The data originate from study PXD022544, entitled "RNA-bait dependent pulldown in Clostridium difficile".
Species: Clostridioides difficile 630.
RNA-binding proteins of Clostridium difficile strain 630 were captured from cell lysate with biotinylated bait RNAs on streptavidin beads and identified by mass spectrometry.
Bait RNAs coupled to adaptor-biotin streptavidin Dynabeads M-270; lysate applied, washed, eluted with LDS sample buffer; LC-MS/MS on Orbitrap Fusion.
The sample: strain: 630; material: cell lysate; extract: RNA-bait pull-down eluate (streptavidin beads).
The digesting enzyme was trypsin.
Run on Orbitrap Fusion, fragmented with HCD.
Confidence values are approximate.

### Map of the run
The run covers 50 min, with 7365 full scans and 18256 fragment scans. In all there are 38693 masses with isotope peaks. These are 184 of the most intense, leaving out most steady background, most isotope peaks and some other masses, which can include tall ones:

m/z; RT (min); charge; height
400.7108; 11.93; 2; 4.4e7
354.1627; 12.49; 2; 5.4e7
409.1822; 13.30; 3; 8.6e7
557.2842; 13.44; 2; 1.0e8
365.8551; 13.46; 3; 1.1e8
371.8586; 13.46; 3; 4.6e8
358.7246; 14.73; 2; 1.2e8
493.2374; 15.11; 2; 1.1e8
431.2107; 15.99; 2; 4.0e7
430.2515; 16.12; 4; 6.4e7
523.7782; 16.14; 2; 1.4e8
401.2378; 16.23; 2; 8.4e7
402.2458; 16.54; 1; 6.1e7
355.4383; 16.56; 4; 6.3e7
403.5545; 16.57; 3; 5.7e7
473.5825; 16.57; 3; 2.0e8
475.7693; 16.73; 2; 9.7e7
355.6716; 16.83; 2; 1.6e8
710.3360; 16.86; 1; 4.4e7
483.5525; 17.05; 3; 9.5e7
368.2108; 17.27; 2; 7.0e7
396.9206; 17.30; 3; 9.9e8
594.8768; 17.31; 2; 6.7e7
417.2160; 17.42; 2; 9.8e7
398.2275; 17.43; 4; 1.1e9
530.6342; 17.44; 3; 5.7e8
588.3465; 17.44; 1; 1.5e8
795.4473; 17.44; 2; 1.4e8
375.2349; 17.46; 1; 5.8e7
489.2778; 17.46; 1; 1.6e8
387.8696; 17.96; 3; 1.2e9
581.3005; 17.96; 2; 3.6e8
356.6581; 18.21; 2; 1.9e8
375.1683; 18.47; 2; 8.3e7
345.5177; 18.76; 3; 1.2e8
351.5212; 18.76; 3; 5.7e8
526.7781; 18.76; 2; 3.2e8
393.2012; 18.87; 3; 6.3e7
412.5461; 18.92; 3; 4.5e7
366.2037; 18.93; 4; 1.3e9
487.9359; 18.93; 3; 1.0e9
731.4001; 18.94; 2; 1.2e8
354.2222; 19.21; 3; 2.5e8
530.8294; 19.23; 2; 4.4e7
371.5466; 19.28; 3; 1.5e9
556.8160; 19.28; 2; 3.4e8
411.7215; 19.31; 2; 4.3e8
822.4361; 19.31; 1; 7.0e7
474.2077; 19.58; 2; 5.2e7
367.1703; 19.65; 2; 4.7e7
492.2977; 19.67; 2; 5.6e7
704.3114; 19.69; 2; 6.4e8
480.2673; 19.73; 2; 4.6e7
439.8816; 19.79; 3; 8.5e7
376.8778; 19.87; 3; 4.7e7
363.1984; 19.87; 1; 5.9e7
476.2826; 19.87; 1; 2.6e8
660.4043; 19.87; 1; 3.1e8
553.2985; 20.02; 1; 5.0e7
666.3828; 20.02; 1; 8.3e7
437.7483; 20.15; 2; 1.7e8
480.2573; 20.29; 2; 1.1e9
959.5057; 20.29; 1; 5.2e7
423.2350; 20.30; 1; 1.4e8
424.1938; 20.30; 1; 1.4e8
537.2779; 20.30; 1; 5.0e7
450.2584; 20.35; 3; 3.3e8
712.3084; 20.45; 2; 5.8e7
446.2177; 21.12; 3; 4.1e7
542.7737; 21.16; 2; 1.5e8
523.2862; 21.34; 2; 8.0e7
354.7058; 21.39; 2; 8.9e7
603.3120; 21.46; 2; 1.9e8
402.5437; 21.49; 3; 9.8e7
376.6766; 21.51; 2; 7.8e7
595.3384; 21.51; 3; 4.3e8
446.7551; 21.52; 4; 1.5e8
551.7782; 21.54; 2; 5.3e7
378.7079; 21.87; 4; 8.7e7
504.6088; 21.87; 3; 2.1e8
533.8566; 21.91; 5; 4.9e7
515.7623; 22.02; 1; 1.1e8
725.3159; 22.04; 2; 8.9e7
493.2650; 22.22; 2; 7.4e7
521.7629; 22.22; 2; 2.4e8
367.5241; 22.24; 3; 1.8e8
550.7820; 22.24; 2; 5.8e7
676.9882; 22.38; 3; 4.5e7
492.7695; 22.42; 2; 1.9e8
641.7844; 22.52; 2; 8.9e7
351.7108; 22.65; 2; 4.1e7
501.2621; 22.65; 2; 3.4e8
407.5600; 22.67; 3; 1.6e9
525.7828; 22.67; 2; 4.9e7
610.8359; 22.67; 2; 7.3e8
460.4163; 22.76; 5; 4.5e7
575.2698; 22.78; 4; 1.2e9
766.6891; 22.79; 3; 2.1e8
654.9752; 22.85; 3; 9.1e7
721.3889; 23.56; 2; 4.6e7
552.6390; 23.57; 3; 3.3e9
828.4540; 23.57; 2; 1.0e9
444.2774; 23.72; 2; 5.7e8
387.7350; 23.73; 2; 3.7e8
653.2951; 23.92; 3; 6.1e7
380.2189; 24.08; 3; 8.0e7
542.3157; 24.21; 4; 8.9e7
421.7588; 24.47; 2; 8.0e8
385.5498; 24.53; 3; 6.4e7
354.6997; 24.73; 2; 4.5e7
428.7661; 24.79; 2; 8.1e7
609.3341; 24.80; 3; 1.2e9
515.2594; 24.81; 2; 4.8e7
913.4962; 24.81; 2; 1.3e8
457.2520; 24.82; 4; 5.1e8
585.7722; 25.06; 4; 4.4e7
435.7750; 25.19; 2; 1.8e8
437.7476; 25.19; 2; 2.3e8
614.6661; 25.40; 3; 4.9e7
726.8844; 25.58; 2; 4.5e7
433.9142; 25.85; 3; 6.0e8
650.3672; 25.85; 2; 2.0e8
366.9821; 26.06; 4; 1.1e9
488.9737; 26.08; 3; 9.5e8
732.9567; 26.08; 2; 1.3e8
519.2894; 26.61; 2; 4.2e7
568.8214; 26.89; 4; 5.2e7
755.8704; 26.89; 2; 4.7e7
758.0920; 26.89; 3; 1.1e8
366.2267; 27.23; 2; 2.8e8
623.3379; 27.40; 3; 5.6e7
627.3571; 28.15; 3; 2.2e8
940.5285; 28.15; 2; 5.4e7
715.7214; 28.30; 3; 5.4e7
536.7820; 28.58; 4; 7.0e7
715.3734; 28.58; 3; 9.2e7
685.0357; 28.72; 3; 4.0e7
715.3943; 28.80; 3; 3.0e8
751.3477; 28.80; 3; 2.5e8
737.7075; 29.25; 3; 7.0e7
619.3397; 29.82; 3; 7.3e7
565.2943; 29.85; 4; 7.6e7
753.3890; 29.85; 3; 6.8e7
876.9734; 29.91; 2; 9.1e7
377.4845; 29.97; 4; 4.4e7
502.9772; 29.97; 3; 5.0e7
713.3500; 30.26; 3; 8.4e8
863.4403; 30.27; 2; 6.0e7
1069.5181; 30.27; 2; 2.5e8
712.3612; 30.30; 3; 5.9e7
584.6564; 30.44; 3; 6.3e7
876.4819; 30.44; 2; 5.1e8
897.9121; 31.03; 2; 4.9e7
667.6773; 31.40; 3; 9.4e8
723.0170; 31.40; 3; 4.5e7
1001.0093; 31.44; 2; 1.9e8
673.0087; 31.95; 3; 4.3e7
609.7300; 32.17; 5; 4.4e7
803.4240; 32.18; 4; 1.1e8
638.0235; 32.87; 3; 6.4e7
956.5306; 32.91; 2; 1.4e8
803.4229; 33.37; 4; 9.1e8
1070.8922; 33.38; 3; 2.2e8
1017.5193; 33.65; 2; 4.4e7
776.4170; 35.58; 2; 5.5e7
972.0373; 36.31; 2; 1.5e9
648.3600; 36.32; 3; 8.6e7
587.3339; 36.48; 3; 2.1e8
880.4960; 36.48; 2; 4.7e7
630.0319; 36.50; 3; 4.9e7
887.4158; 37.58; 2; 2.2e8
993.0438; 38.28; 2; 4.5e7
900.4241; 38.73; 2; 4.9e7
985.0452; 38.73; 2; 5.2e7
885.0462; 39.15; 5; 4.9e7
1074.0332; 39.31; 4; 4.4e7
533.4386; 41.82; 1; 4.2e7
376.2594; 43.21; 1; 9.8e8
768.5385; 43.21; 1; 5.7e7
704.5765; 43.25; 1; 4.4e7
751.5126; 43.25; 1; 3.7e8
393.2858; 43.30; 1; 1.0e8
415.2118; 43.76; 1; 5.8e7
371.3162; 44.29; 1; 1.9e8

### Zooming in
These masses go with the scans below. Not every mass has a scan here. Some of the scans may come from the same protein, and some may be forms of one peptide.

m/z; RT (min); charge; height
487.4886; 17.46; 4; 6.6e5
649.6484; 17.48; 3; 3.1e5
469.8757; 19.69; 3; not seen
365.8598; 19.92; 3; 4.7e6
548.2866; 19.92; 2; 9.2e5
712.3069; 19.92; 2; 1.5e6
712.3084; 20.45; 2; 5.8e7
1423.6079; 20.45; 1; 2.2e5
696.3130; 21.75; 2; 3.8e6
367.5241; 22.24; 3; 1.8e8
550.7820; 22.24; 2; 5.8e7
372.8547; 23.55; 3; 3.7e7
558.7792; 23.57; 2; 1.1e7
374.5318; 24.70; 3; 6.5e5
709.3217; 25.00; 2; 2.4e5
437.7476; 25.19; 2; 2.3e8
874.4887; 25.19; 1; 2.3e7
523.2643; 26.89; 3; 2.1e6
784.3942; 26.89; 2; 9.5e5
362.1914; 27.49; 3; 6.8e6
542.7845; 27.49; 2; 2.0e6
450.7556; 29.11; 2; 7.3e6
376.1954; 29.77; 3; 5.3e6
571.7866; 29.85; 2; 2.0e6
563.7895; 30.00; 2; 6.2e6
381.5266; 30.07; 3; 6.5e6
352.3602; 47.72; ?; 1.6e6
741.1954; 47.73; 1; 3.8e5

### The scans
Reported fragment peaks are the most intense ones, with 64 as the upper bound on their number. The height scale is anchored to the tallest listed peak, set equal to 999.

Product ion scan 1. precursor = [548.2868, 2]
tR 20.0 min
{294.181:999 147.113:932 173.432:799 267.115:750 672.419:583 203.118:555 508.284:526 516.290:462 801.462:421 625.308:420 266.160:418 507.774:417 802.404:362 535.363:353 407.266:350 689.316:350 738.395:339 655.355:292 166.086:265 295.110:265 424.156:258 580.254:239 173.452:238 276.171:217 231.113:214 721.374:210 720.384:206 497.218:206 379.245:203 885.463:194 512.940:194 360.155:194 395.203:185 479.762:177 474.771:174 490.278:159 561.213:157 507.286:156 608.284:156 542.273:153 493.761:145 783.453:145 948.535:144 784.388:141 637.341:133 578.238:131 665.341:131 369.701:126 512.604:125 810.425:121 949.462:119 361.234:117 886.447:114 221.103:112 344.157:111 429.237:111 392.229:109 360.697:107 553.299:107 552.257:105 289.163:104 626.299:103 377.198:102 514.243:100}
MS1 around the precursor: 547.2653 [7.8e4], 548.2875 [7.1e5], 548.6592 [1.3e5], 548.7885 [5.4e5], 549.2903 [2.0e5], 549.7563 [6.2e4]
Peak labels:
mz,ion
147.113,y1
231.113,b2-CH4SO
267.115,a2
276.171,y2-H2O
294.181,y2
295.110,b2
360.155,b3-CH4SO
379.245,internal HKI
392.229,y6-H2O²⁺
395.203,internal EHK
407.266,y3
424.156,b3
474.771,y7²⁺
497.218,b4-CH4SO
516.290,precursor-CH4SO²⁺
535.363,y4
542.273,internal FEHK
561.213,b4
625.308,b5-CH4SO
672.419,y5
689.316,b5
738.395,b6-CH4SO
783.453,y6-H2O
784.388,b6-H2O
801.462,y6
802.404,b6
885.463,b7-CH4SO
948.535,y7
949.462,b7
Best match: M(+15.99)FEHKIFK
Match confidence: near certain
From: Polyribonucleotide nucleotidyltransferase (pnp, Q18BI4)

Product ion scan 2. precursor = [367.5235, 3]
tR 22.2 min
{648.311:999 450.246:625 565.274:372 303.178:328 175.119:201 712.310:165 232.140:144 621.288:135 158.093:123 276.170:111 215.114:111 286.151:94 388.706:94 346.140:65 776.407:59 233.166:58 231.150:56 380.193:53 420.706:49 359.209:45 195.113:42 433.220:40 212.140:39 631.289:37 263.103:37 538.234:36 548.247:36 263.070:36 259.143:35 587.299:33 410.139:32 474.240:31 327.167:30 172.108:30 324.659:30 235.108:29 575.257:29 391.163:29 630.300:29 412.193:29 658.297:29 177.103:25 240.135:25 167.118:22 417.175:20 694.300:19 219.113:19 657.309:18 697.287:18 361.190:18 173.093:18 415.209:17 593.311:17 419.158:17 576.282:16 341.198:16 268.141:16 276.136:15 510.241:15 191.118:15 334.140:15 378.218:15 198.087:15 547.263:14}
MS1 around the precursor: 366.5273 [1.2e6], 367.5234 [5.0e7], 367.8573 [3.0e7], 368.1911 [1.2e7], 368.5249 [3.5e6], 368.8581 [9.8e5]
Peak labels:
mz,ion
158.093,y1-NH3
175.119,y1
191.118,internal FA-CO
215.114,y2-NH3
219.113,internal FA
232.140,y2
233.166,a2
235.108,internal DF-CO
263.070,internal M(+15.99)D
263.103,internal DF
276.136,internal KM(+15.99)
276.170,internal FK
286.151,y3-NH3
303.178,y3
334.140,internal DFA
388.706,y7-CH4SO²⁺
391.163,internal KM(+15.99)D
410.139,internal M(+15.99)DF
412.193,y7-NH3²⁺
420.706,y7²⁺
433.220,y4-NH3
450.246,y4
538.234,internal FKM(+15.99)D
547.263,y5-H2O
548.247,y5-NH3
565.274,y5
648.311,y6-CH4SO
694.300,y6-H2O
712.310,y6
776.407,y7-CH4SO
Best match: IFKM(+15.99)DFAGR
Match confidence: near certain
From: Polyribonucleotide nucleotidyltransferase (pnp, Q18BI4)

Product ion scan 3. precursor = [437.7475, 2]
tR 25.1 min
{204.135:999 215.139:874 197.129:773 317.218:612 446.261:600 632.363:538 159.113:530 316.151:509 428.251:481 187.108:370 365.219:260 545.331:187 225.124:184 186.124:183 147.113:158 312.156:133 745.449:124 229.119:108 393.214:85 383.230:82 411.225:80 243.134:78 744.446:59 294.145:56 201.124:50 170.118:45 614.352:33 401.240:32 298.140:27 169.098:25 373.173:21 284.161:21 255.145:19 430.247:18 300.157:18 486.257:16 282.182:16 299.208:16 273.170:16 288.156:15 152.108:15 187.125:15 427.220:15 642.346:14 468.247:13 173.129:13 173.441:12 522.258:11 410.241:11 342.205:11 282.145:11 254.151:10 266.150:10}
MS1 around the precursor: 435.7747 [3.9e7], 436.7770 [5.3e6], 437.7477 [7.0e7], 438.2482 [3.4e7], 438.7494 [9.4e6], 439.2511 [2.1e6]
Peak labels:
mz,ion
147.113,y1
173.129,internal LS-CO
186.124,y2-H2O
187.108,y2-NH3
201.124,internal LS
204.135,y2
215.139,a2
225.124,b2-H2O
229.119,internal VE
243.134,b2
273.170,y5²⁺
282.145,internal EIG-H2O
298.140,internal SVE-H2O
299.208,y3-H2O
300.157,internal EIG
312.156,b3-H2O
316.151,internal SVE
317.218,y3
342.205,internal VEI
411.225,b4-H2O
428.251,y4-H2O
446.261,y4
545.331,y5
614.352,y6-H2O
632.363,y6
745.449,y7
Best match: ELSVEIGK
Match confidence: near certain
From: Polyribonucleotide nucleotidyltransferase (pnp, Q18BI4)

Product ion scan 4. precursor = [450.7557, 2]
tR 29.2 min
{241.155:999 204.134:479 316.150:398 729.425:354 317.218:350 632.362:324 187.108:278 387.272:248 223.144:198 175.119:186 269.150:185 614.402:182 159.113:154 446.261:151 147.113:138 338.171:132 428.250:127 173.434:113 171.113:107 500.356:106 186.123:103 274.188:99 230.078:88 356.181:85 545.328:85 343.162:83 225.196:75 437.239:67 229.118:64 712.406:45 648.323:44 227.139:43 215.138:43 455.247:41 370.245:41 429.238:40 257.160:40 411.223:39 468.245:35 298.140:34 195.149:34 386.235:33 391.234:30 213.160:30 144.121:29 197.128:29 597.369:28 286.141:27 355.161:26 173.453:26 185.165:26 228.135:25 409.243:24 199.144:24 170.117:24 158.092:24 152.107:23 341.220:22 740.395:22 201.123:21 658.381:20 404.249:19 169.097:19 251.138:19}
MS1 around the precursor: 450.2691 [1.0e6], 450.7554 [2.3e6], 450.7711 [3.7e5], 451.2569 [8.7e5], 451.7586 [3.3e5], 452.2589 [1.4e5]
Relative to scan 3, the neutral mass is about 26.02 Da heavier. The peaks in common include scan 3's y1, y2, y3, y4, y5 and y6. Shifted by that mass: scan 3's b2 to 269.150.
Peak labels:
mz,ion
147.113,y1
171.113,internal IG
186.123,y2-H2O
187.108,y2-NH3
201.123,internal LS
204.134,y2
229.118,internal VE
241.155,a2
251.138,b2-H2O
269.150,b2
298.140,internal SVE-H2O
316.150,internal SVE
317.218,y3
338.171,b3-H2O
356.181,b3
428.250,y4-H2O
429.238,y4-NH3
437.239,b4-H2O
446.261,y4
455.247,b4
545.328,y5
632.362,y6
Best match: (+26.02)-ELSVEIGK
Match confidence: likely
From: Polyribonucleotide nucleotidyltransferase (pnp, Q18BI4), if the peptide is right

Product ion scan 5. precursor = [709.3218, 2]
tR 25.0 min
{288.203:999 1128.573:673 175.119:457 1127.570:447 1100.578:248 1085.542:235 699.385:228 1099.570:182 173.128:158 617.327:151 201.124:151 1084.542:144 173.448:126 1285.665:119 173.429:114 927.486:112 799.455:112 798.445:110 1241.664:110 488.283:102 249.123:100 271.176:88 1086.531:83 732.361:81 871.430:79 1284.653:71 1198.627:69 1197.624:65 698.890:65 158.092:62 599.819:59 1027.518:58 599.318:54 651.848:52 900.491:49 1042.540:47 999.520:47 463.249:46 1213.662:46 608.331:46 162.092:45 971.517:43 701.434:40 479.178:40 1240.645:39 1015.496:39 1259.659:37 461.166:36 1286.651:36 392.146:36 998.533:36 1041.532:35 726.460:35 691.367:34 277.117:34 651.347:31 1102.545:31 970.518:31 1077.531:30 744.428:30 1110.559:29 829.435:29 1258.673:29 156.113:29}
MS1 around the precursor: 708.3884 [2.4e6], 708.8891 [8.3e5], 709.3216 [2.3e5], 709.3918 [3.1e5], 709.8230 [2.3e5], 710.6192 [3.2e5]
Peak labels:
mz,ion
162.092,a1
249.123,a2
277.117,b2
392.146,b3
461.166,b4-H2O
463.249,y4
479.178,b4
1077.531,y10-CH4SO
Best match: (+26.02)-YSDSM(+15.99)VMVNTTK
Match confidence: long shot
Other contenders: (+26.02)-YSDSMVM(+15.99)VNTTK [long shot]
Localization is not certain.
From: Polyribonucleotide nucleotidyltransferase (pnp, Q18BI4), if the peptide is right

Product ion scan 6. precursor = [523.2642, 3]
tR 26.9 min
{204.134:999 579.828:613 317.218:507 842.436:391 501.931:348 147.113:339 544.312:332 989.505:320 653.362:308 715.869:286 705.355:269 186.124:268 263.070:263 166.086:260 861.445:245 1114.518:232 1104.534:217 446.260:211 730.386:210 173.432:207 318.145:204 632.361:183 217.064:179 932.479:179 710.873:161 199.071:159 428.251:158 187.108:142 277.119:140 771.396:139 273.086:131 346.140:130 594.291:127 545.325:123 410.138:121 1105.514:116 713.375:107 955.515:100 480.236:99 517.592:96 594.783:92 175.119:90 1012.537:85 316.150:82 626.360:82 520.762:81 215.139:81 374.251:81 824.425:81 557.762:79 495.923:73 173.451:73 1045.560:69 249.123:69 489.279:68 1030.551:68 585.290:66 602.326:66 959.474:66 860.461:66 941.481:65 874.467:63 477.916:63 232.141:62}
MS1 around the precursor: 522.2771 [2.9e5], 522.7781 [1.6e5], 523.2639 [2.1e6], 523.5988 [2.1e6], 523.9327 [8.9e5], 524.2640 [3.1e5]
Compared with scan 3, the neutral mass is about 693.29 Da heavier. The peaks in common include scan 3's y1, y2, y3, y4, y5 and y6.
Peak labels:
mz,ion
147.113,y1
186.124,y2-H2O
187.108,y2-NH3
199.071,b2-CH4SO
204.134,y2
263.070,b2
316.150,internal SVE
317.218,y3
346.140,b3-CH4SO
410.138,b3
428.251,y4-H2O
446.260,y4
501.931,precursor-CH4SO³⁺
517.592,precursor-NH3³⁺
544.312,y10²⁺
545.325,y5
579.828,y11²⁺
632.361,y6
653.362,y12²⁺
710.873,y13²⁺
Best match: M(+15.99)DFAGRELSVEIGK
Match confidence: near certain
From: Polyribonucleotide nucleotidyltransferase (pnp, Q18BI4)

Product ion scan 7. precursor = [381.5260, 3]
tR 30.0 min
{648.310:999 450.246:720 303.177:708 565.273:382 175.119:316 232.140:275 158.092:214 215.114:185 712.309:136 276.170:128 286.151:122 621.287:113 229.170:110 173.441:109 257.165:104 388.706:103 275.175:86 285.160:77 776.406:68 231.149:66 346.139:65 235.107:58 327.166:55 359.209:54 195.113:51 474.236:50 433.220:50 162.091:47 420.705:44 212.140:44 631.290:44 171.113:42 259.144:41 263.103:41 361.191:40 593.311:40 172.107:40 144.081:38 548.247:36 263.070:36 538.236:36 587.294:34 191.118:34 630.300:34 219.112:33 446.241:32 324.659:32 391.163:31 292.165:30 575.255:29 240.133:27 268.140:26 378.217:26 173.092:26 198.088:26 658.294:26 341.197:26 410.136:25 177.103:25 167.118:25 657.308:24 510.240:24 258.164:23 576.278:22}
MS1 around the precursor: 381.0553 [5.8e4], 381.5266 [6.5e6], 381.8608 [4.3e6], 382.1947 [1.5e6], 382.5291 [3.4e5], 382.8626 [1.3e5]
Relative to scan 2, this peptide measures about 42.01 Da heavier. The peaks in common include that scan's y1, y2, y3, y4, y5 and y6.
Peak labels:
mz,ion
158.092,y1-NH3
175.119,y1
191.118,internal FA-CO
215.114,y2-NH3
219.112,internal FA
232.140,y2
235.107,internal DF-CO
263.070,internal M(+15.99)D
263.103,internal DF
275.175,a2
276.170,internal FK
285.160,b2-H2O
286.151,y3-NH3
303.177,y3
391.163,internal KM(+15.99)D
410.136,internal M(+15.99)DF
420.705,b6²⁺
433.220,y4-NH3
450.246,y4
538.236,internal FKM(+15.99)D
548.247,y5-NH3
565.273,y5
648.310,y6-CH4SO
712.309,y6
776.406,y7-CH4SO
Best match: (+42.01)-IFKM(+15.99)DFAGR
Match confidence: very likely
From: Polyribonucleotide nucleotidyltransferase (pnp, Q18BI4)

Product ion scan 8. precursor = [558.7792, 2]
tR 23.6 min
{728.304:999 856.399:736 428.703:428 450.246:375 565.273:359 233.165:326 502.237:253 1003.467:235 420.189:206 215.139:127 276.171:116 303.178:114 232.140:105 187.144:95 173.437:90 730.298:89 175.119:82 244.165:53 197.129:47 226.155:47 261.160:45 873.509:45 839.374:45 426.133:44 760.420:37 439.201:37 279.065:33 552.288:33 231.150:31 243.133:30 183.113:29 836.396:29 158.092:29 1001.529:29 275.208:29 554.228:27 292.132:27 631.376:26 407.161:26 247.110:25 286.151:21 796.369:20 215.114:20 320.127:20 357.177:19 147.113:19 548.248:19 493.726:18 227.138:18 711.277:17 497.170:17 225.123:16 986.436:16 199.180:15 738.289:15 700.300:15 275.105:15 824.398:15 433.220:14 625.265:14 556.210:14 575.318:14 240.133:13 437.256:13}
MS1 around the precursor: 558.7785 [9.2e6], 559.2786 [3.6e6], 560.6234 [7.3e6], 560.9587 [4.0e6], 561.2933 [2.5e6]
Compared with scan 2, this peptide measures about 16.00 Da heavier. Recurring here: that scan's y1, y2, y3, y4 and y5. Moved by the same mass, divided by the ion's charge: scan 2's y6 to 728.304, y7²⁺ to 428.703.
Peak labels:
mz,ion
158.092,y1-NH3
175.119,y1
215.114,y2-NH3
232.140,y2
233.165,a2
261.160,b2
276.171,internal FK
279.065,internal M(+31.99)D
286.151,y3-NH3
292.132,internal KM(+31.99)
303.178,y3
407.161,internal KM(+31.99)D
420.189,y7-NH3²⁺
426.133,internal M(+31.99)DF
428.703,y7²⁺
433.220,y4-NH3
439.201,internal FKM(+31.99)
450.246,y4
493.726,y8-NH3²⁺
497.170,internal M(+31.99)DFA
502.237,y8²⁺
548.248,y5-NH3
552.288,b4
554.228,internal FKM(+31.99)D
565.273,y5
711.277,y6-NH3
728.304,y6
796.369,b6-H2O
839.374,y7-NH3
856.399,y7
986.436,y8-NH3
1003.467,y8
Best match: IFKM(+31.99)DFAGR
Match confidence: very likely
From: Polyribonucleotide nucleotidyltransferase (pnp, Q18BI4)

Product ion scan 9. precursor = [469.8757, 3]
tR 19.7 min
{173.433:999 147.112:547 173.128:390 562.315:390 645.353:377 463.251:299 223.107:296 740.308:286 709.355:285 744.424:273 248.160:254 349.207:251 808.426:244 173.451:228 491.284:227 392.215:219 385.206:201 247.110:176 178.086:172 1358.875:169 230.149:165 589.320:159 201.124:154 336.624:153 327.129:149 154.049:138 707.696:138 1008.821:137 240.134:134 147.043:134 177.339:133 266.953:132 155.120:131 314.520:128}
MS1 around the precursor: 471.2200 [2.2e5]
Peak labels:
mz,ion
147.112,y1
223.107,a2
230.149,y2-H2O
248.160,y2
349.207,y3
463.251,y4
562.315,y5
645.353,y6-CH4SO
709.355,y6
744.424,y7-CH4SO
808.426,y7
Best match: YSDSM(+15.99)VM(+15.99)VNTTK
Match confidence: near certain
From: Polyribonucleotide nucleotidyltransferase (pnp, Q18BI4)

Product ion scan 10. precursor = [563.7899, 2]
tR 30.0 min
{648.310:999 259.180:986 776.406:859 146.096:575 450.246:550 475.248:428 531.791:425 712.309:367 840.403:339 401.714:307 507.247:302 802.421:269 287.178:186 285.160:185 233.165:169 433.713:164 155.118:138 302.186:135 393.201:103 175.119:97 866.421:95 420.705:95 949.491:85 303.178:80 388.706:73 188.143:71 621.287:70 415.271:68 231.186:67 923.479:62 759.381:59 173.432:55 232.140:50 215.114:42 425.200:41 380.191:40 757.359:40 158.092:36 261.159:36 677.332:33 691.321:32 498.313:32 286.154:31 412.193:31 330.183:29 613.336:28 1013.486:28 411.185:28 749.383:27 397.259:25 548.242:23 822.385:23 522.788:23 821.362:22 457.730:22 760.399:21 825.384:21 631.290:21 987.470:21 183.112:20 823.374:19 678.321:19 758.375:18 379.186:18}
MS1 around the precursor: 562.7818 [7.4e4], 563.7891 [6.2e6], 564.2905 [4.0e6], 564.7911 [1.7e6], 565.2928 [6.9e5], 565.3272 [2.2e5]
Peak labels:
mz,ion
158.092,y1-NH3
175.119,y1
215.114,y2-NH3
232.140,y2
259.180,a2
286.154,y3-NH3
287.178,b2
303.178,y3
388.706,y7-CH4SO²⁺
397.259,b3-H2O
412.193,y7-NH3²⁺
415.271,b3
420.705,y7²⁺
450.246,y4
531.791,precursor-CH4SO²⁺
548.242,y5-NH3
613.336,b5-CH4SO
648.310,y6-CH4SO
677.332,b5
712.309,y6
760.399,b6-CH4SO
776.406,y7-CH4SO
822.385,y7-H2O
823.374,y7-NH3
840.403,y7
923.479,y8-CH4SO
987.470,y8
Best match: (+26.02)-IFKM(+15.99)DFAGR
Match confidence: long shot
From: Polyribonucleotide nucleotidyltransferase (pnp, Q18BI4), if the peptide is right

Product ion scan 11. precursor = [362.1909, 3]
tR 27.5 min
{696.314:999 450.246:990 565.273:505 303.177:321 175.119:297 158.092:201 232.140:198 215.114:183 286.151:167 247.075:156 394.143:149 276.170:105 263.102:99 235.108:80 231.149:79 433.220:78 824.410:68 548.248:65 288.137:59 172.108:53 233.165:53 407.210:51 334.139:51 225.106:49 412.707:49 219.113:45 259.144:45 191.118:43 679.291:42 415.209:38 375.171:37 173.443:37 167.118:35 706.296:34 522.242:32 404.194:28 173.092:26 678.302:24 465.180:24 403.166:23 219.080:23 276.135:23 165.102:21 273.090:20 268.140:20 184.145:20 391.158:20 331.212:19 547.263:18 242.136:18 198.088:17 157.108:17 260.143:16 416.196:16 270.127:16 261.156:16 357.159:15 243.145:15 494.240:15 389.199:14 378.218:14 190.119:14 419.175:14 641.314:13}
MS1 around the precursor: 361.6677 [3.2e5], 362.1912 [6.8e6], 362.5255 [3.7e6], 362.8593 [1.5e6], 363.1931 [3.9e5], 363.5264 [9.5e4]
Against scan 2, this peptide measures about 16.00 Da lighter. The peaks in common include that scan's y1, y2, y3, y4 and y5. Moved by the same mass, divided by the ion's charge: scan 2's y6 to 696.314, y7²⁺ to 412.707.
Peak labels:
mz,ion
157.108,y1-H2O
158.092,y1-NH3
175.119,y1
191.118,internal FA-CO
215.114,y2-NH3
219.080,internal MD-CO
219.113,internal FA
232.140,y2
233.165,a2
235.108,internal DF-CO
247.075,internal MD
260.143,internal KM
261.156,b2
263.102,internal DF
276.135,internal FAG
276.170,internal FK
286.151,y3-NH3
303.177,y3
334.139,internal DFA
375.171,internal KMD
391.158,internal DFAG
394.143,internal MDF
404.194,y7-NH3²⁺
407.210,internal FKM
412.707,y7²⁺
433.220,y4-NH3
450.246,y4
465.180,internal MDFA
522.242,internal FKMD
547.263,y5-H2O
548.248,y5-NH3
565.273,y5
678.302,y6-H2O
679.291,y6-NH3
696.314,y6
824.410,y7
Best match: IFKMDFAGR
Match confidence: near certain
From: Polyribonucleotide nucleotidyltransferase (pnp, Q18BI4)

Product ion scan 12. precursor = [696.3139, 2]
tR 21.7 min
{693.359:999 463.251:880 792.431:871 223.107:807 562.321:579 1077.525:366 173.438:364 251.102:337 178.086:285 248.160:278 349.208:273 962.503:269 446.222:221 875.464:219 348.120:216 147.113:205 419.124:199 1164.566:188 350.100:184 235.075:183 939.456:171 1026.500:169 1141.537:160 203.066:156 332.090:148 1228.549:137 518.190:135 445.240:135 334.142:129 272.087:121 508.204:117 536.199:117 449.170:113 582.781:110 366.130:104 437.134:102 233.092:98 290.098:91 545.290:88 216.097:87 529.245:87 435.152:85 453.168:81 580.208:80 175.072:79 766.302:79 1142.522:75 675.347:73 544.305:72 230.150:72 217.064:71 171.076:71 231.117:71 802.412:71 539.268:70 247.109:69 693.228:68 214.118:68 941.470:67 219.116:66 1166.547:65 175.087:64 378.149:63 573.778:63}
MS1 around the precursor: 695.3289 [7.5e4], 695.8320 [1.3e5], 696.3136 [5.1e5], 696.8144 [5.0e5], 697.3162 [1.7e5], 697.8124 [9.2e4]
Compared with scan 9, the neutral mass is about 15.99 Da lighter. Recurring here: scan 9's y1, y2, y3, y4 and y5. Shifted by that mass: that scan's y6 to 693.359, y7 to 792.431.
Peak labels:
mz,ion
147.113,y1
175.072,internal SD-CO
203.066,internal SD
214.118,internal VN
216.097,internal NT
217.064,internal SM(+15.99)-H2O
219.116,internal M(+15.99)V-CO
223.107,a2
230.150,y2-H2O
231.117,internal VM
233.092,b2-H2O
235.075,internal SM(+15.99)
247.109,internal M(+15.99)V
248.160,y2
251.102,b2
272.087,internal SDS-H2O
290.098,internal SDS
332.090,internal DSM(+15.99)-H2O
334.142,internal SM(+15.99)V
348.120,b3-H2O
349.208,y3
350.100,internal DSM(+15.99)
366.130,b3
378.149,internal M(+15.99)VM
435.152,b4-H2O
437.134,internal SDSM(+15.99)
445.240,y4-H2O
446.222,y4-NH3
449.170,internal DSM(+15.99)V
453.168,b4
463.251,y4
536.199,b5-CH4SO
544.305,y5-H2O
545.290,y5-NH3
562.321,y5
675.347,y6-H2O
693.359,y6
766.302,b7-CH4SO
792.431,y7
875.464,y8-CH4SO
939.456,y8
962.503,y9-CH4SO
1026.500,y9
1077.525,y10-CH4SO
1228.549,y11
Best match: YSDSM(+15.99)VMVNTTK
Match confidence: near certain
From: Polyribonucleotide nucleotidyltransferase (pnp, Q18BI4)

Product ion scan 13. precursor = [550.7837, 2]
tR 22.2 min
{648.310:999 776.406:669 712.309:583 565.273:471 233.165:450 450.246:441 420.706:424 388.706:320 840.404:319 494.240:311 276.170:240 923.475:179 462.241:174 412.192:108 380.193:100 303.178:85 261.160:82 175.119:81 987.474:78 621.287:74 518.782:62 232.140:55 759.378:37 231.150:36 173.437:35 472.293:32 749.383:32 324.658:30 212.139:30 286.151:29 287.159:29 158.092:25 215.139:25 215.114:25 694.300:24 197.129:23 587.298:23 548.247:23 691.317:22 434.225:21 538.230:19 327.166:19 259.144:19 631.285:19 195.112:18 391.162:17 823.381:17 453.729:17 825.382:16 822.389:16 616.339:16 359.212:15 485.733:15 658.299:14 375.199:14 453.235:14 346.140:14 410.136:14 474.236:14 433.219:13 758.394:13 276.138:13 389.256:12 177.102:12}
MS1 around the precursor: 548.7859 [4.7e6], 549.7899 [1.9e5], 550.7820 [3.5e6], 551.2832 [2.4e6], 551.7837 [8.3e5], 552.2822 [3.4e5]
Same neutral mass as scan 2, in a different charge state and at about the same time. Shared peaks include that scan's y1, y2, y3, y4, y5, y6 and y7²⁺.
Peak labels:
mz,ion
158.092,y1-NH3
175.119,y1
215.114,y2-NH3
232.140,y2
233.165,a2
261.160,b2
276.138,internal KM(+15.99)
276.170,internal FK
286.151,y3-NH3
303.178,y3
388.706,y7-CH4SO²⁺
389.256,b3
391.162,internal KM(+15.99)D
410.136,internal M(+15.99)DF
412.192,y7-NH3²⁺
420.706,y7²⁺
433.219,y4-NH3
450.246,y4
462.241,y8-CH4SO²⁺
472.293,b4-CH4SO
494.240,y8²⁺
518.782,precursor-CH4SO²⁺
538.230,internal FKM(+15.99)D
548.247,y5-NH3
565.273,y5
648.310,y6-CH4SO
694.300,y6-H2O
712.309,y6
776.406,y7-CH4SO
822.389,y7-H2O
823.381,y7-NH3
840.404,y7
923.475,y8-CH4SO
987.474,y8
Best match: IFKM(+15.99)DFAGR
Match confidence: near certain
From: Polyribonucleotide nucleotidyltransferase (pnp, Q18BI4)

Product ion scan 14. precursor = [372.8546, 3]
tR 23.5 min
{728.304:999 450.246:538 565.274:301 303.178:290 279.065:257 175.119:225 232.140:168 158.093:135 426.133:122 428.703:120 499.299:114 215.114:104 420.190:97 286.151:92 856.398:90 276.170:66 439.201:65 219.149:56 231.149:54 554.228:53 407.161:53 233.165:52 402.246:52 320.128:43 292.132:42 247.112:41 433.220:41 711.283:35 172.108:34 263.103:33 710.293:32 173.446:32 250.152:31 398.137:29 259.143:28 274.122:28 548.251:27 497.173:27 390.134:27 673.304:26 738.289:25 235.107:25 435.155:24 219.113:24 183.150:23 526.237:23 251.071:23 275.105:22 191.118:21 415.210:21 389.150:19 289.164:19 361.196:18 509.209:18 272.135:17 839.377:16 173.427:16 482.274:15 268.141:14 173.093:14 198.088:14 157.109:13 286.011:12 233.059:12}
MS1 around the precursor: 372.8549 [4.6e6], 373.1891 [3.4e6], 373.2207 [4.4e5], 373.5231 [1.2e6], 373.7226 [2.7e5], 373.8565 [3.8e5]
The same neutral mass as scan 8, in a different charge state and at about the same time. Shared peaks include scan 8's y1, y2, y3, y4, y5, y6, y7 and y7²⁺.
Peak labels:
mz,ion
157.109,y1-H2O
158.093,y1-NH3
175.119,y1
191.118,internal FA-CO
215.114,y2-NH3
219.113,internal FA
232.140,y2
233.165,a2
235.107,internal DF-CO
251.071,internal M(+31.99)D-CO
263.103,internal DF
276.170,internal FK
279.065,internal M(+31.99)D
286.151,y3-NH3
292.132,internal KM(+31.99)
303.178,y3
407.161,internal KM(+31.99)D
420.190,y7-NH3²⁺
426.133,internal M(+31.99)DF
428.703,y7²⁺
433.220,y4-NH3
439.201,internal FKM(+31.99)
450.246,y4
497.173,internal M(+31.99)DFA
548.251,y5-NH3
554.228,internal FKM(+31.99)D
565.274,y5
710.293,y6-H2O
711.283,y6-NH3
728.304,y6
839.377,y7-NH3
856.398,y7
Best match: IFKM(+31.99)DFAGR
Match confidence: very likely
From: Polyribonucleotide nucleotidyltransferase (pnp, Q18BI4)

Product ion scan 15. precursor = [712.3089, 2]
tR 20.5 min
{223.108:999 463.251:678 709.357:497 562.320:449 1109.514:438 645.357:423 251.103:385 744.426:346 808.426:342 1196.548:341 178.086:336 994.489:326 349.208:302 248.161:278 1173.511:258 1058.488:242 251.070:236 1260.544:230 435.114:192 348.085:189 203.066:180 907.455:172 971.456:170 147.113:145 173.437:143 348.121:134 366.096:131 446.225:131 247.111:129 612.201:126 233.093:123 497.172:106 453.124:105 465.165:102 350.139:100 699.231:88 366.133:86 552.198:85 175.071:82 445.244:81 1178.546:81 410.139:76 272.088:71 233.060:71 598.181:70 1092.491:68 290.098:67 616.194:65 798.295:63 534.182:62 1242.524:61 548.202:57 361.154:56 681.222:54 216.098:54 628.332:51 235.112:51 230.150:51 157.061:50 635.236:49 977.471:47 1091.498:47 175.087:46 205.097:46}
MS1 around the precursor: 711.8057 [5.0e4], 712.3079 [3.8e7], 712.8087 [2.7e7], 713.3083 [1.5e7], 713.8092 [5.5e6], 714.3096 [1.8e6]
Relative to scan 9, this peptide measures about 16.00 Da heavier. The peaks in common include that scan's y1, y2, y3, y4, y5, y6 and y7.
Peak labels:
mz,ion
147.113,y1
175.071,internal SD-CO
203.066,internal SD
216.098,internal NT
223.108,a2
230.150,y2-H2O
233.060,internal SM(+31.99)-H2O
233.093,b2-H2O
247.111,internal VM(+15.99)
248.161,y2
251.070,internal SM(+31.99)
251.103,b2
272.088,internal SDS-H2O
290.098,internal SDS
348.085,internal DSM(+31.99)-H2O
348.121,b3-H2O
349.208,y3
350.139,internal SM(+31.99)V
361.154,internal M(+15.99)VN
366.096,internal DSM(+31.99)
366.133,b3
410.139,internal M(+31.99)VM(+15.99)
445.244,y4-H2O
446.225,y4-NH3
463.251,y4
465.165,internal DSM(+31.99)V
497.172,internal SM(+31.99)VM(+15.99)
562.320,y5
598.181,b5-H2O
616.194,b5
645.357,y6-CH4SO
709.357,y6
744.426,y7-CH4SO
798.295,b7-CH4SO
808.426,y7
907.455,y8-CH4SO
971.456,y8
994.489,y9-CH4SO
1058.488,y9
1109.514,y10-CH4SO
1173.511,y10
1196.548,y11-CH4SO
1260.544,y11
Best match: YSDSM(+31.99)VM(+15.99)VNTTK
Match confidence: very likely
From: Polyribonucleotide nucleotidyltransferase (pnp, Q18BI4)

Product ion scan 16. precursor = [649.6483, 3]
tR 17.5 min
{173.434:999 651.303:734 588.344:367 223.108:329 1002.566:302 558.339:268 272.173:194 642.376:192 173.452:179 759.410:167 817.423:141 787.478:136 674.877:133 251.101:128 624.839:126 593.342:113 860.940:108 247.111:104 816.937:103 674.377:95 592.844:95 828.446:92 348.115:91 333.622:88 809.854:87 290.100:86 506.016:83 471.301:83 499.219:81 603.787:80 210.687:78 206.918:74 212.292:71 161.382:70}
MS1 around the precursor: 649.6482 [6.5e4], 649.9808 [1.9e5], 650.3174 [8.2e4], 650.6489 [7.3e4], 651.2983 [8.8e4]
Peak labels:
mz,ion
223.108,a2
251.101,b2
272.173,y2
290.100,internal SDS
348.115,b3-H2O
471.301,y4
558.339,y5
592.844,y11-CH4SO²⁺
593.342,y11-CH4SO²⁺ 13C
624.839,y11²⁺
642.376,y12-CH4SO²⁺
674.377,y12²⁺
674.877,y12²⁺ 13C
787.478,y7
1002.566,y9
Best match: YSDSM(+15.99)VM(+15.99)VNTTKSAKPR
Match confidence: near certain
From: Polyribonucleotide nucleotidyltransferase (pnp, Q18BI4)

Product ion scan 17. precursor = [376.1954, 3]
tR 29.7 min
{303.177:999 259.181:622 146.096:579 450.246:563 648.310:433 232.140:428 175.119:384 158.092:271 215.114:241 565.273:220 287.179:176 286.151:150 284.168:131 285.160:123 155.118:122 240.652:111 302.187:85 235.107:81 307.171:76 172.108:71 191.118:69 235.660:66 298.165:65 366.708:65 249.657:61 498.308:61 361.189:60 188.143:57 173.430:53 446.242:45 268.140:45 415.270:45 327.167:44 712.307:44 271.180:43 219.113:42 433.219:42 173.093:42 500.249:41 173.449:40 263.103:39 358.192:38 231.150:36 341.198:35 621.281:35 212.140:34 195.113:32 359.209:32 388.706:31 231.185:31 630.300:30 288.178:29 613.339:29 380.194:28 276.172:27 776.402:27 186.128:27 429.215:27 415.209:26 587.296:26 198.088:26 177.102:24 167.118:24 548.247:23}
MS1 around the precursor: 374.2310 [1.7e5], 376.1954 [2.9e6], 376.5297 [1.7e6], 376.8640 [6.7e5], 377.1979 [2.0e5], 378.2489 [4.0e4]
Compared with scan 13, this peptide measures about 26.01 Da heavier. Shared peaks include scan 13's y1, y2, y3, y4, y5 and y6. Moved by the same mass: scan 13's b2 to 287.179, b3 to 415.270.
Peak labels:
mz,ion
158.092,y1-NH3
175.119,y1
191.118,internal FA-CO
215.114,y2-NH3
219.113,internal FA
232.140,y2
235.107,internal DF-CO
259.181,a2
263.103,internal DF
276.172,internal FK
286.151,y3-NH3
287.179,b2
303.177,y3
415.270,b3
433.219,y4-NH3
450.246,y4
498.308,b4-CH4SO
548.247,y5-NH3
565.273,y5
613.339,b5-CH4SO
648.310,y6-CH4SO
712.307,y6
776.402,y7-CH4SO
Best match: (+26.02)-IFKM(+15.99)DFAGR
Match confidence: very likely
From: Polyribonucleotide nucleotidyltransferase (pnp, Q18BI4)

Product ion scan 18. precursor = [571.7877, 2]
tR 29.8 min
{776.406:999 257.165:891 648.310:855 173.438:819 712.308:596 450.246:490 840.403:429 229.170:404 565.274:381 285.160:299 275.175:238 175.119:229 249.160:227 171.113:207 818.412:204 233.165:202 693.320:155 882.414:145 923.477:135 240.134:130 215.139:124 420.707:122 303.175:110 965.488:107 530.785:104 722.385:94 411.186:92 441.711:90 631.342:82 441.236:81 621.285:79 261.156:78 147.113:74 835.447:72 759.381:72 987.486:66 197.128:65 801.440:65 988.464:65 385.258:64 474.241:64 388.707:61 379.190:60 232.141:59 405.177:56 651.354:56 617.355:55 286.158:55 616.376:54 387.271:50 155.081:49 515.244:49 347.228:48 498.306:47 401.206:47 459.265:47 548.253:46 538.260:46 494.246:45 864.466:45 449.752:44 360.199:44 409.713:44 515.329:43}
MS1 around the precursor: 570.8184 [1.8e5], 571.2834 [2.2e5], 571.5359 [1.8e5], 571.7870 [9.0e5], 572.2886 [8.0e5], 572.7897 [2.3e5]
The same neutral mass and time as scan 7, whose b6²⁺, y2, y3, y4, y5 and y6 recur. So this is probably the same peptide, although on its own this scan gives no match.
Peak labels: no ion series assigned
Best match: no confident match

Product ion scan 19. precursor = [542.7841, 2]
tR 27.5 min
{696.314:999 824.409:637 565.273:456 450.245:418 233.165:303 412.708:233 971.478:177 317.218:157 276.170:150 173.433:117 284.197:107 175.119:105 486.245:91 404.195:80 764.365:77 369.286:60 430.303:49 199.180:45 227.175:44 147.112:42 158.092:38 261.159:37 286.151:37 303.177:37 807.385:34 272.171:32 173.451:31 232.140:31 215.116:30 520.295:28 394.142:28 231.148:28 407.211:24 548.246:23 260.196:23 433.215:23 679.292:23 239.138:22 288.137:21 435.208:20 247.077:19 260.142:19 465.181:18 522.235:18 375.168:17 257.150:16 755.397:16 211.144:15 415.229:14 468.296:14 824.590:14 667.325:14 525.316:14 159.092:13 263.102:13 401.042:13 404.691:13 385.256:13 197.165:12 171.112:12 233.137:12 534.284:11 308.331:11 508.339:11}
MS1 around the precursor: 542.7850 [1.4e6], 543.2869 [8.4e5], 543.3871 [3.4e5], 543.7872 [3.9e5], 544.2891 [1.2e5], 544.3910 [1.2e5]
The same neutral mass as scan 11, at another charge and at about the same time. Shared peaks include that scan's y1, y2, y3, y4, y5, y6, y7 and y7²⁺.
Peak labels:
mz,ion
158.092,y1-NH3
175.119,y1
215.116,y2-NH3
232.140,y2
233.165,a2
247.077,internal MD
260.142,internal KM
261.159,b2
263.102,internal DF
276.170,internal FK
286.151,y3-NH3
303.177,y3
375.168,internal KMD
394.142,internal MDF
404.195,y7-NH3²⁺
407.211,internal FKM
412.708,y7²⁺
433.215,y4-NH3
450.245,y4
465.181,internal MDFA
486.245,y8²⁺
520.295,b4
522.235,internal FKMD
548.246,y5-NH3
565.273,y5
679.292,y6-NH3
696.314,y6
807.385,y7-NH3
824.409,y7
971.478,y8
Best match: IFKMDFAGR
Match confidence: near certain
From: Polyribonucleotide nucleotidyltransferase (pnp, Q18BI4)

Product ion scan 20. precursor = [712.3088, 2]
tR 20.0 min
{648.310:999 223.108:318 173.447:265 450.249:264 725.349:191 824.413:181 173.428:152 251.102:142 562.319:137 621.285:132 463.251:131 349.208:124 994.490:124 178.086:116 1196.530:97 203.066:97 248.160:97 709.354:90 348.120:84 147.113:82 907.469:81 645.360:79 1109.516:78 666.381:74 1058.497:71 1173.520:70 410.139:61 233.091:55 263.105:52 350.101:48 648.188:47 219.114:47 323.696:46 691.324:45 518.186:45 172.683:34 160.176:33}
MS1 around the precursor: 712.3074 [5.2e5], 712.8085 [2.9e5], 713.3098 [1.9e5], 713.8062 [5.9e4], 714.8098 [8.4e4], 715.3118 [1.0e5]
The same precursor as scan 15. A modification may sit on another residue here, which would move the fragments between the two sites. The peaks in common include scan 15's b2, y1, y2, y3, y4, y5 and y10.
Peak labels:
mz,ion
147.113,y1
223.108,a2
233.091,b2-H2O
248.160,y2
251.102,b2
348.120,b3-H2O
349.208,y3
350.101,internal DSM(+15.99)
410.139,internal M(+15.99)VM(+31.99)
463.251,y4
562.319,y5
725.349,y6
824.413,y7
994.490,y9-CH4SO
1109.516,y10-CH4SO
1173.520,y10
Best match: YSDSM(+15.99)VM(+31.99)VNTTK
Match confidence: very likely
From: Polyribonucleotide nucleotidyltransferase (pnp, Q18BI4)

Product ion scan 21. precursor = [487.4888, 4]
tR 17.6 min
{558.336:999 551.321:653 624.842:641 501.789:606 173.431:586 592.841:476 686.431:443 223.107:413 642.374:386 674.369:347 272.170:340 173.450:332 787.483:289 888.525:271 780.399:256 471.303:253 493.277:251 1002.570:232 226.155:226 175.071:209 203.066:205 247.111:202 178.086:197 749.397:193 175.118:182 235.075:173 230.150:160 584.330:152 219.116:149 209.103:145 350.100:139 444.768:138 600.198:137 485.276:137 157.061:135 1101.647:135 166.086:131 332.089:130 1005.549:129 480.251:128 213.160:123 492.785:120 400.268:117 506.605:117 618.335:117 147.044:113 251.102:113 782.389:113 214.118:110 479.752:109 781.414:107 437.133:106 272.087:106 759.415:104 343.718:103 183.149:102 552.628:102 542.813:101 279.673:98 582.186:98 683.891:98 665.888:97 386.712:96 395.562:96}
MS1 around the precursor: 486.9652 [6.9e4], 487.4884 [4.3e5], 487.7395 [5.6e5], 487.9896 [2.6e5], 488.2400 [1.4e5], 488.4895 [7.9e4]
The same neutral mass as scan 16, at another charge and at about the same time. Recurring here: scan 16's b2, y2, y4, y5, y7, y9, y11²⁺ and y12²⁺.
Peak labels:
mz,ion
175.071,internal SD-CO
175.118,y1
203.066,internal SD
214.118,internal VN
219.116,internal M(+15.99)V-CO
223.107,a2
226.155,internal KP
230.150,internal TK
235.075,internal SM(+15.99)
247.111,internal M(+15.99)V
251.102,b2
272.170,y2
279.673,y5²⁺
332.089,internal DSM(+15.99)-H2O
343.718,y6²⁺
350.100,internal DSM(+15.99)
400.268,y3
437.133,internal SDSM(+15.99)
444.768,y8²⁺
471.303,y4
492.785,y9-H2O²⁺
493.277,y9-NH3²⁺
501.789,y9²⁺
542.813,y10-NH3²⁺
551.321,y10²⁺
558.336,y5
582.186,b5-H2O
592.841,y11-CH4SO²⁺
600.198,b5
624.842,y11²⁺
642.374,y12-CH4SO²⁺
674.369,y12²⁺
686.431,y6
782.389,y14-H2O²⁺
787.483,y7
888.525,y8
1002.570,y9
1101.647,y10
Best match: YSDSM(+15.99)VM(+15.99)VNTTKSAKPR
Match confidence: near certain
From: Polyribonucleotide nucleotidyltransferase (pnp, Q18BI4)

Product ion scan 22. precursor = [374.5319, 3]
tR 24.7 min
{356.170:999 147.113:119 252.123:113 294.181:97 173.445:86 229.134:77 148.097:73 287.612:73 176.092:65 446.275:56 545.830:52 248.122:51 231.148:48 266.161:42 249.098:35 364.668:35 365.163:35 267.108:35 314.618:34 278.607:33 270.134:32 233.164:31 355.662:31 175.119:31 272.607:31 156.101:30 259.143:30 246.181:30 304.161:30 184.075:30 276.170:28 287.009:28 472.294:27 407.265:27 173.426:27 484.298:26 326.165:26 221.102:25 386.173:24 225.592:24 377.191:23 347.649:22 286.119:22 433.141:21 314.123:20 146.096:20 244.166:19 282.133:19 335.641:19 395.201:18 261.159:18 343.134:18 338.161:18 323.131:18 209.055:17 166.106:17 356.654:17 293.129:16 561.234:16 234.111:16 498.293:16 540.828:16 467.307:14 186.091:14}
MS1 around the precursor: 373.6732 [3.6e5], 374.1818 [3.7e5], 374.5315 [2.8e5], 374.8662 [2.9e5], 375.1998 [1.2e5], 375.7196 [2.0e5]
Relative to scan 1, the neutral mass is about 26.01 Da heavier. Shared peaks include that scan's y1, y2 and y3.
Peak labels:
mz,ion
147.113,y1
276.170,y2-H2O
293.129,a2
294.181,y2
407.265,y3
Best match: (+42.01)-MFEHKIFK
Match confidence: very likely
From: Polyribonucleotide nucleotidyltransferase (pnp, Q18BI4)

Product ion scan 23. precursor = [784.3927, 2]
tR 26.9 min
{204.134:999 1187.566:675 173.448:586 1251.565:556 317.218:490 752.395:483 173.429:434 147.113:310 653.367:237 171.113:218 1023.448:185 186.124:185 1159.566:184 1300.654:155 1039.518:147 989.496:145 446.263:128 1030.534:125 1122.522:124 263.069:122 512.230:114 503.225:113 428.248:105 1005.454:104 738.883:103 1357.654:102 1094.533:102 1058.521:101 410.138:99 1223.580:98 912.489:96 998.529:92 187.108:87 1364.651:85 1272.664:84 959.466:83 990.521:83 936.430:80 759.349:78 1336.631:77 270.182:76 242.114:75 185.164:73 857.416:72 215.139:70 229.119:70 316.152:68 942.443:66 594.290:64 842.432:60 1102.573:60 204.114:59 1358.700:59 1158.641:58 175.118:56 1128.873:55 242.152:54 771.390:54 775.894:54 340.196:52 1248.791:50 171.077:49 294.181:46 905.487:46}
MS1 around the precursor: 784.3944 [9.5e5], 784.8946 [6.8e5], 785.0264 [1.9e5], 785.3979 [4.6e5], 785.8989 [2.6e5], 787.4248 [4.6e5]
The same neutral mass as scan 6, at another charge and at about the same time. The peaks in common include scan 6's b2, b3, y1, y2, y3, y4 and y12²⁺.
Peak labels:
mz,ion
147.113,y1
171.113,internal IG
186.124,y2-H2O
187.108,y2-NH3
204.134,y2
229.119,internal VE
263.069,b2
316.152,internal SVE
317.218,y3
410.138,b3
428.248,y4-H2O
446.263,y4
503.225,b9-H2O²⁺
512.230,b9²⁺
653.367,y12²⁺
752.395,precursor-CH4SO²⁺
936.430,b8
1005.454,b9-H2O
1023.448,b9
1058.521,b10-CH4SO
1094.533,a10
1122.522,b10
1158.641,y11
1187.566,b11-CH4SO
1251.565,b11
1300.654,b12-CH4SO
1364.651,b12
Best match: M(+15.99)DFAGRELSVEIGK
Match confidence: near certain
From: Polyribonucleotide nucleotidyltransferase (pnp, Q18BI4)

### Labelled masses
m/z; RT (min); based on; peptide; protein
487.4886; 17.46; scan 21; YSDSM(+15.99)VM(+15.99)VNTTKSAKPR; pnp
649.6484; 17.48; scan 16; YSDSM(+15.99)VM(+15.99)VNTTKSAKPR; pnp
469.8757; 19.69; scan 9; YSDSM(+15.99)VM(+15.99)VNTTK; pnp
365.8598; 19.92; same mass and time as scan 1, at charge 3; M(+15.99)FEHKIFK; pnp
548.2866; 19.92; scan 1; M(+15.99)FEHKIFK; pnp
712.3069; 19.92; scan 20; YSDSM(+15.99)VM(+31.99)VNTTK; pnp
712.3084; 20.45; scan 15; YSDSM(+31.99)VM(+15.99)VNTTK; pnp
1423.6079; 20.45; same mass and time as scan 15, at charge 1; YSDSM(+31.99)VM(+15.99)VNTTK; pnp
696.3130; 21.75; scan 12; YSDSM(+15.99)VMVNTTK; pnp
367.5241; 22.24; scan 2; IFKM(+15.99)DFAGR; pnp
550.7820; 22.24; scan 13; IFKM(+15.99)DFAGR; pnp
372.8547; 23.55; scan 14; IFKM(+31.99)DFAGR; pnp
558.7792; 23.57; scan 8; IFKM(+31.99)DFAGR; pnp
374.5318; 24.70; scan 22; (+42.01)-MFEHKIFK; pnp
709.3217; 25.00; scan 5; (+26.02)-YSDSM(+15.99)VMVNTTK (only a guess); pnp, if the peptide is right
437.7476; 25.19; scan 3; ELSVEIGK; pnp
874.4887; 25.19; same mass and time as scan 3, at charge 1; ELSVEIGK; pnp
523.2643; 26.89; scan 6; M(+15.99)DFAGRELSVEIGK; pnp
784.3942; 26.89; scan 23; M(+15.99)DFAGRELSVEIGK; pnp
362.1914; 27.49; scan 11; IFKMDFAGR; pnp
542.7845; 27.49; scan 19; IFKMDFAGR; pnp
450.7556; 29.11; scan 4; (+26.02)-ELSVEIGK (uncertain); pnp, if the peptide is right
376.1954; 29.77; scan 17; (+26.02)-IFKM(+15.99)DFAGR; pnp
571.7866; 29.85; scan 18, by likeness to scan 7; (+42.01)-IFKM(+15.99)DFAGR; pnp
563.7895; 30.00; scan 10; (+26.02)-IFKM(+15.99)DFAGR (only a guess); pnp, if the peptide is right
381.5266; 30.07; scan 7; (+42.01)-IFKM(+15.99)DFAGR; pnp
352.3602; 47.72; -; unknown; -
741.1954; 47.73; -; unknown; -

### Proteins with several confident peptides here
- Scans 1, 2, 3, 6, 7, 8, 9, 11, 12, 13, 14, 15, 16, 17, 19, 20, 21, 22 and 23: 6 peptides of Polyribonucleotide nucleotidyltransferase (pnp, Q18BI4). These scans cover residues 1-22 and 35-51 of its 703 residues. Scans 4, 5 and 10 may belong here too.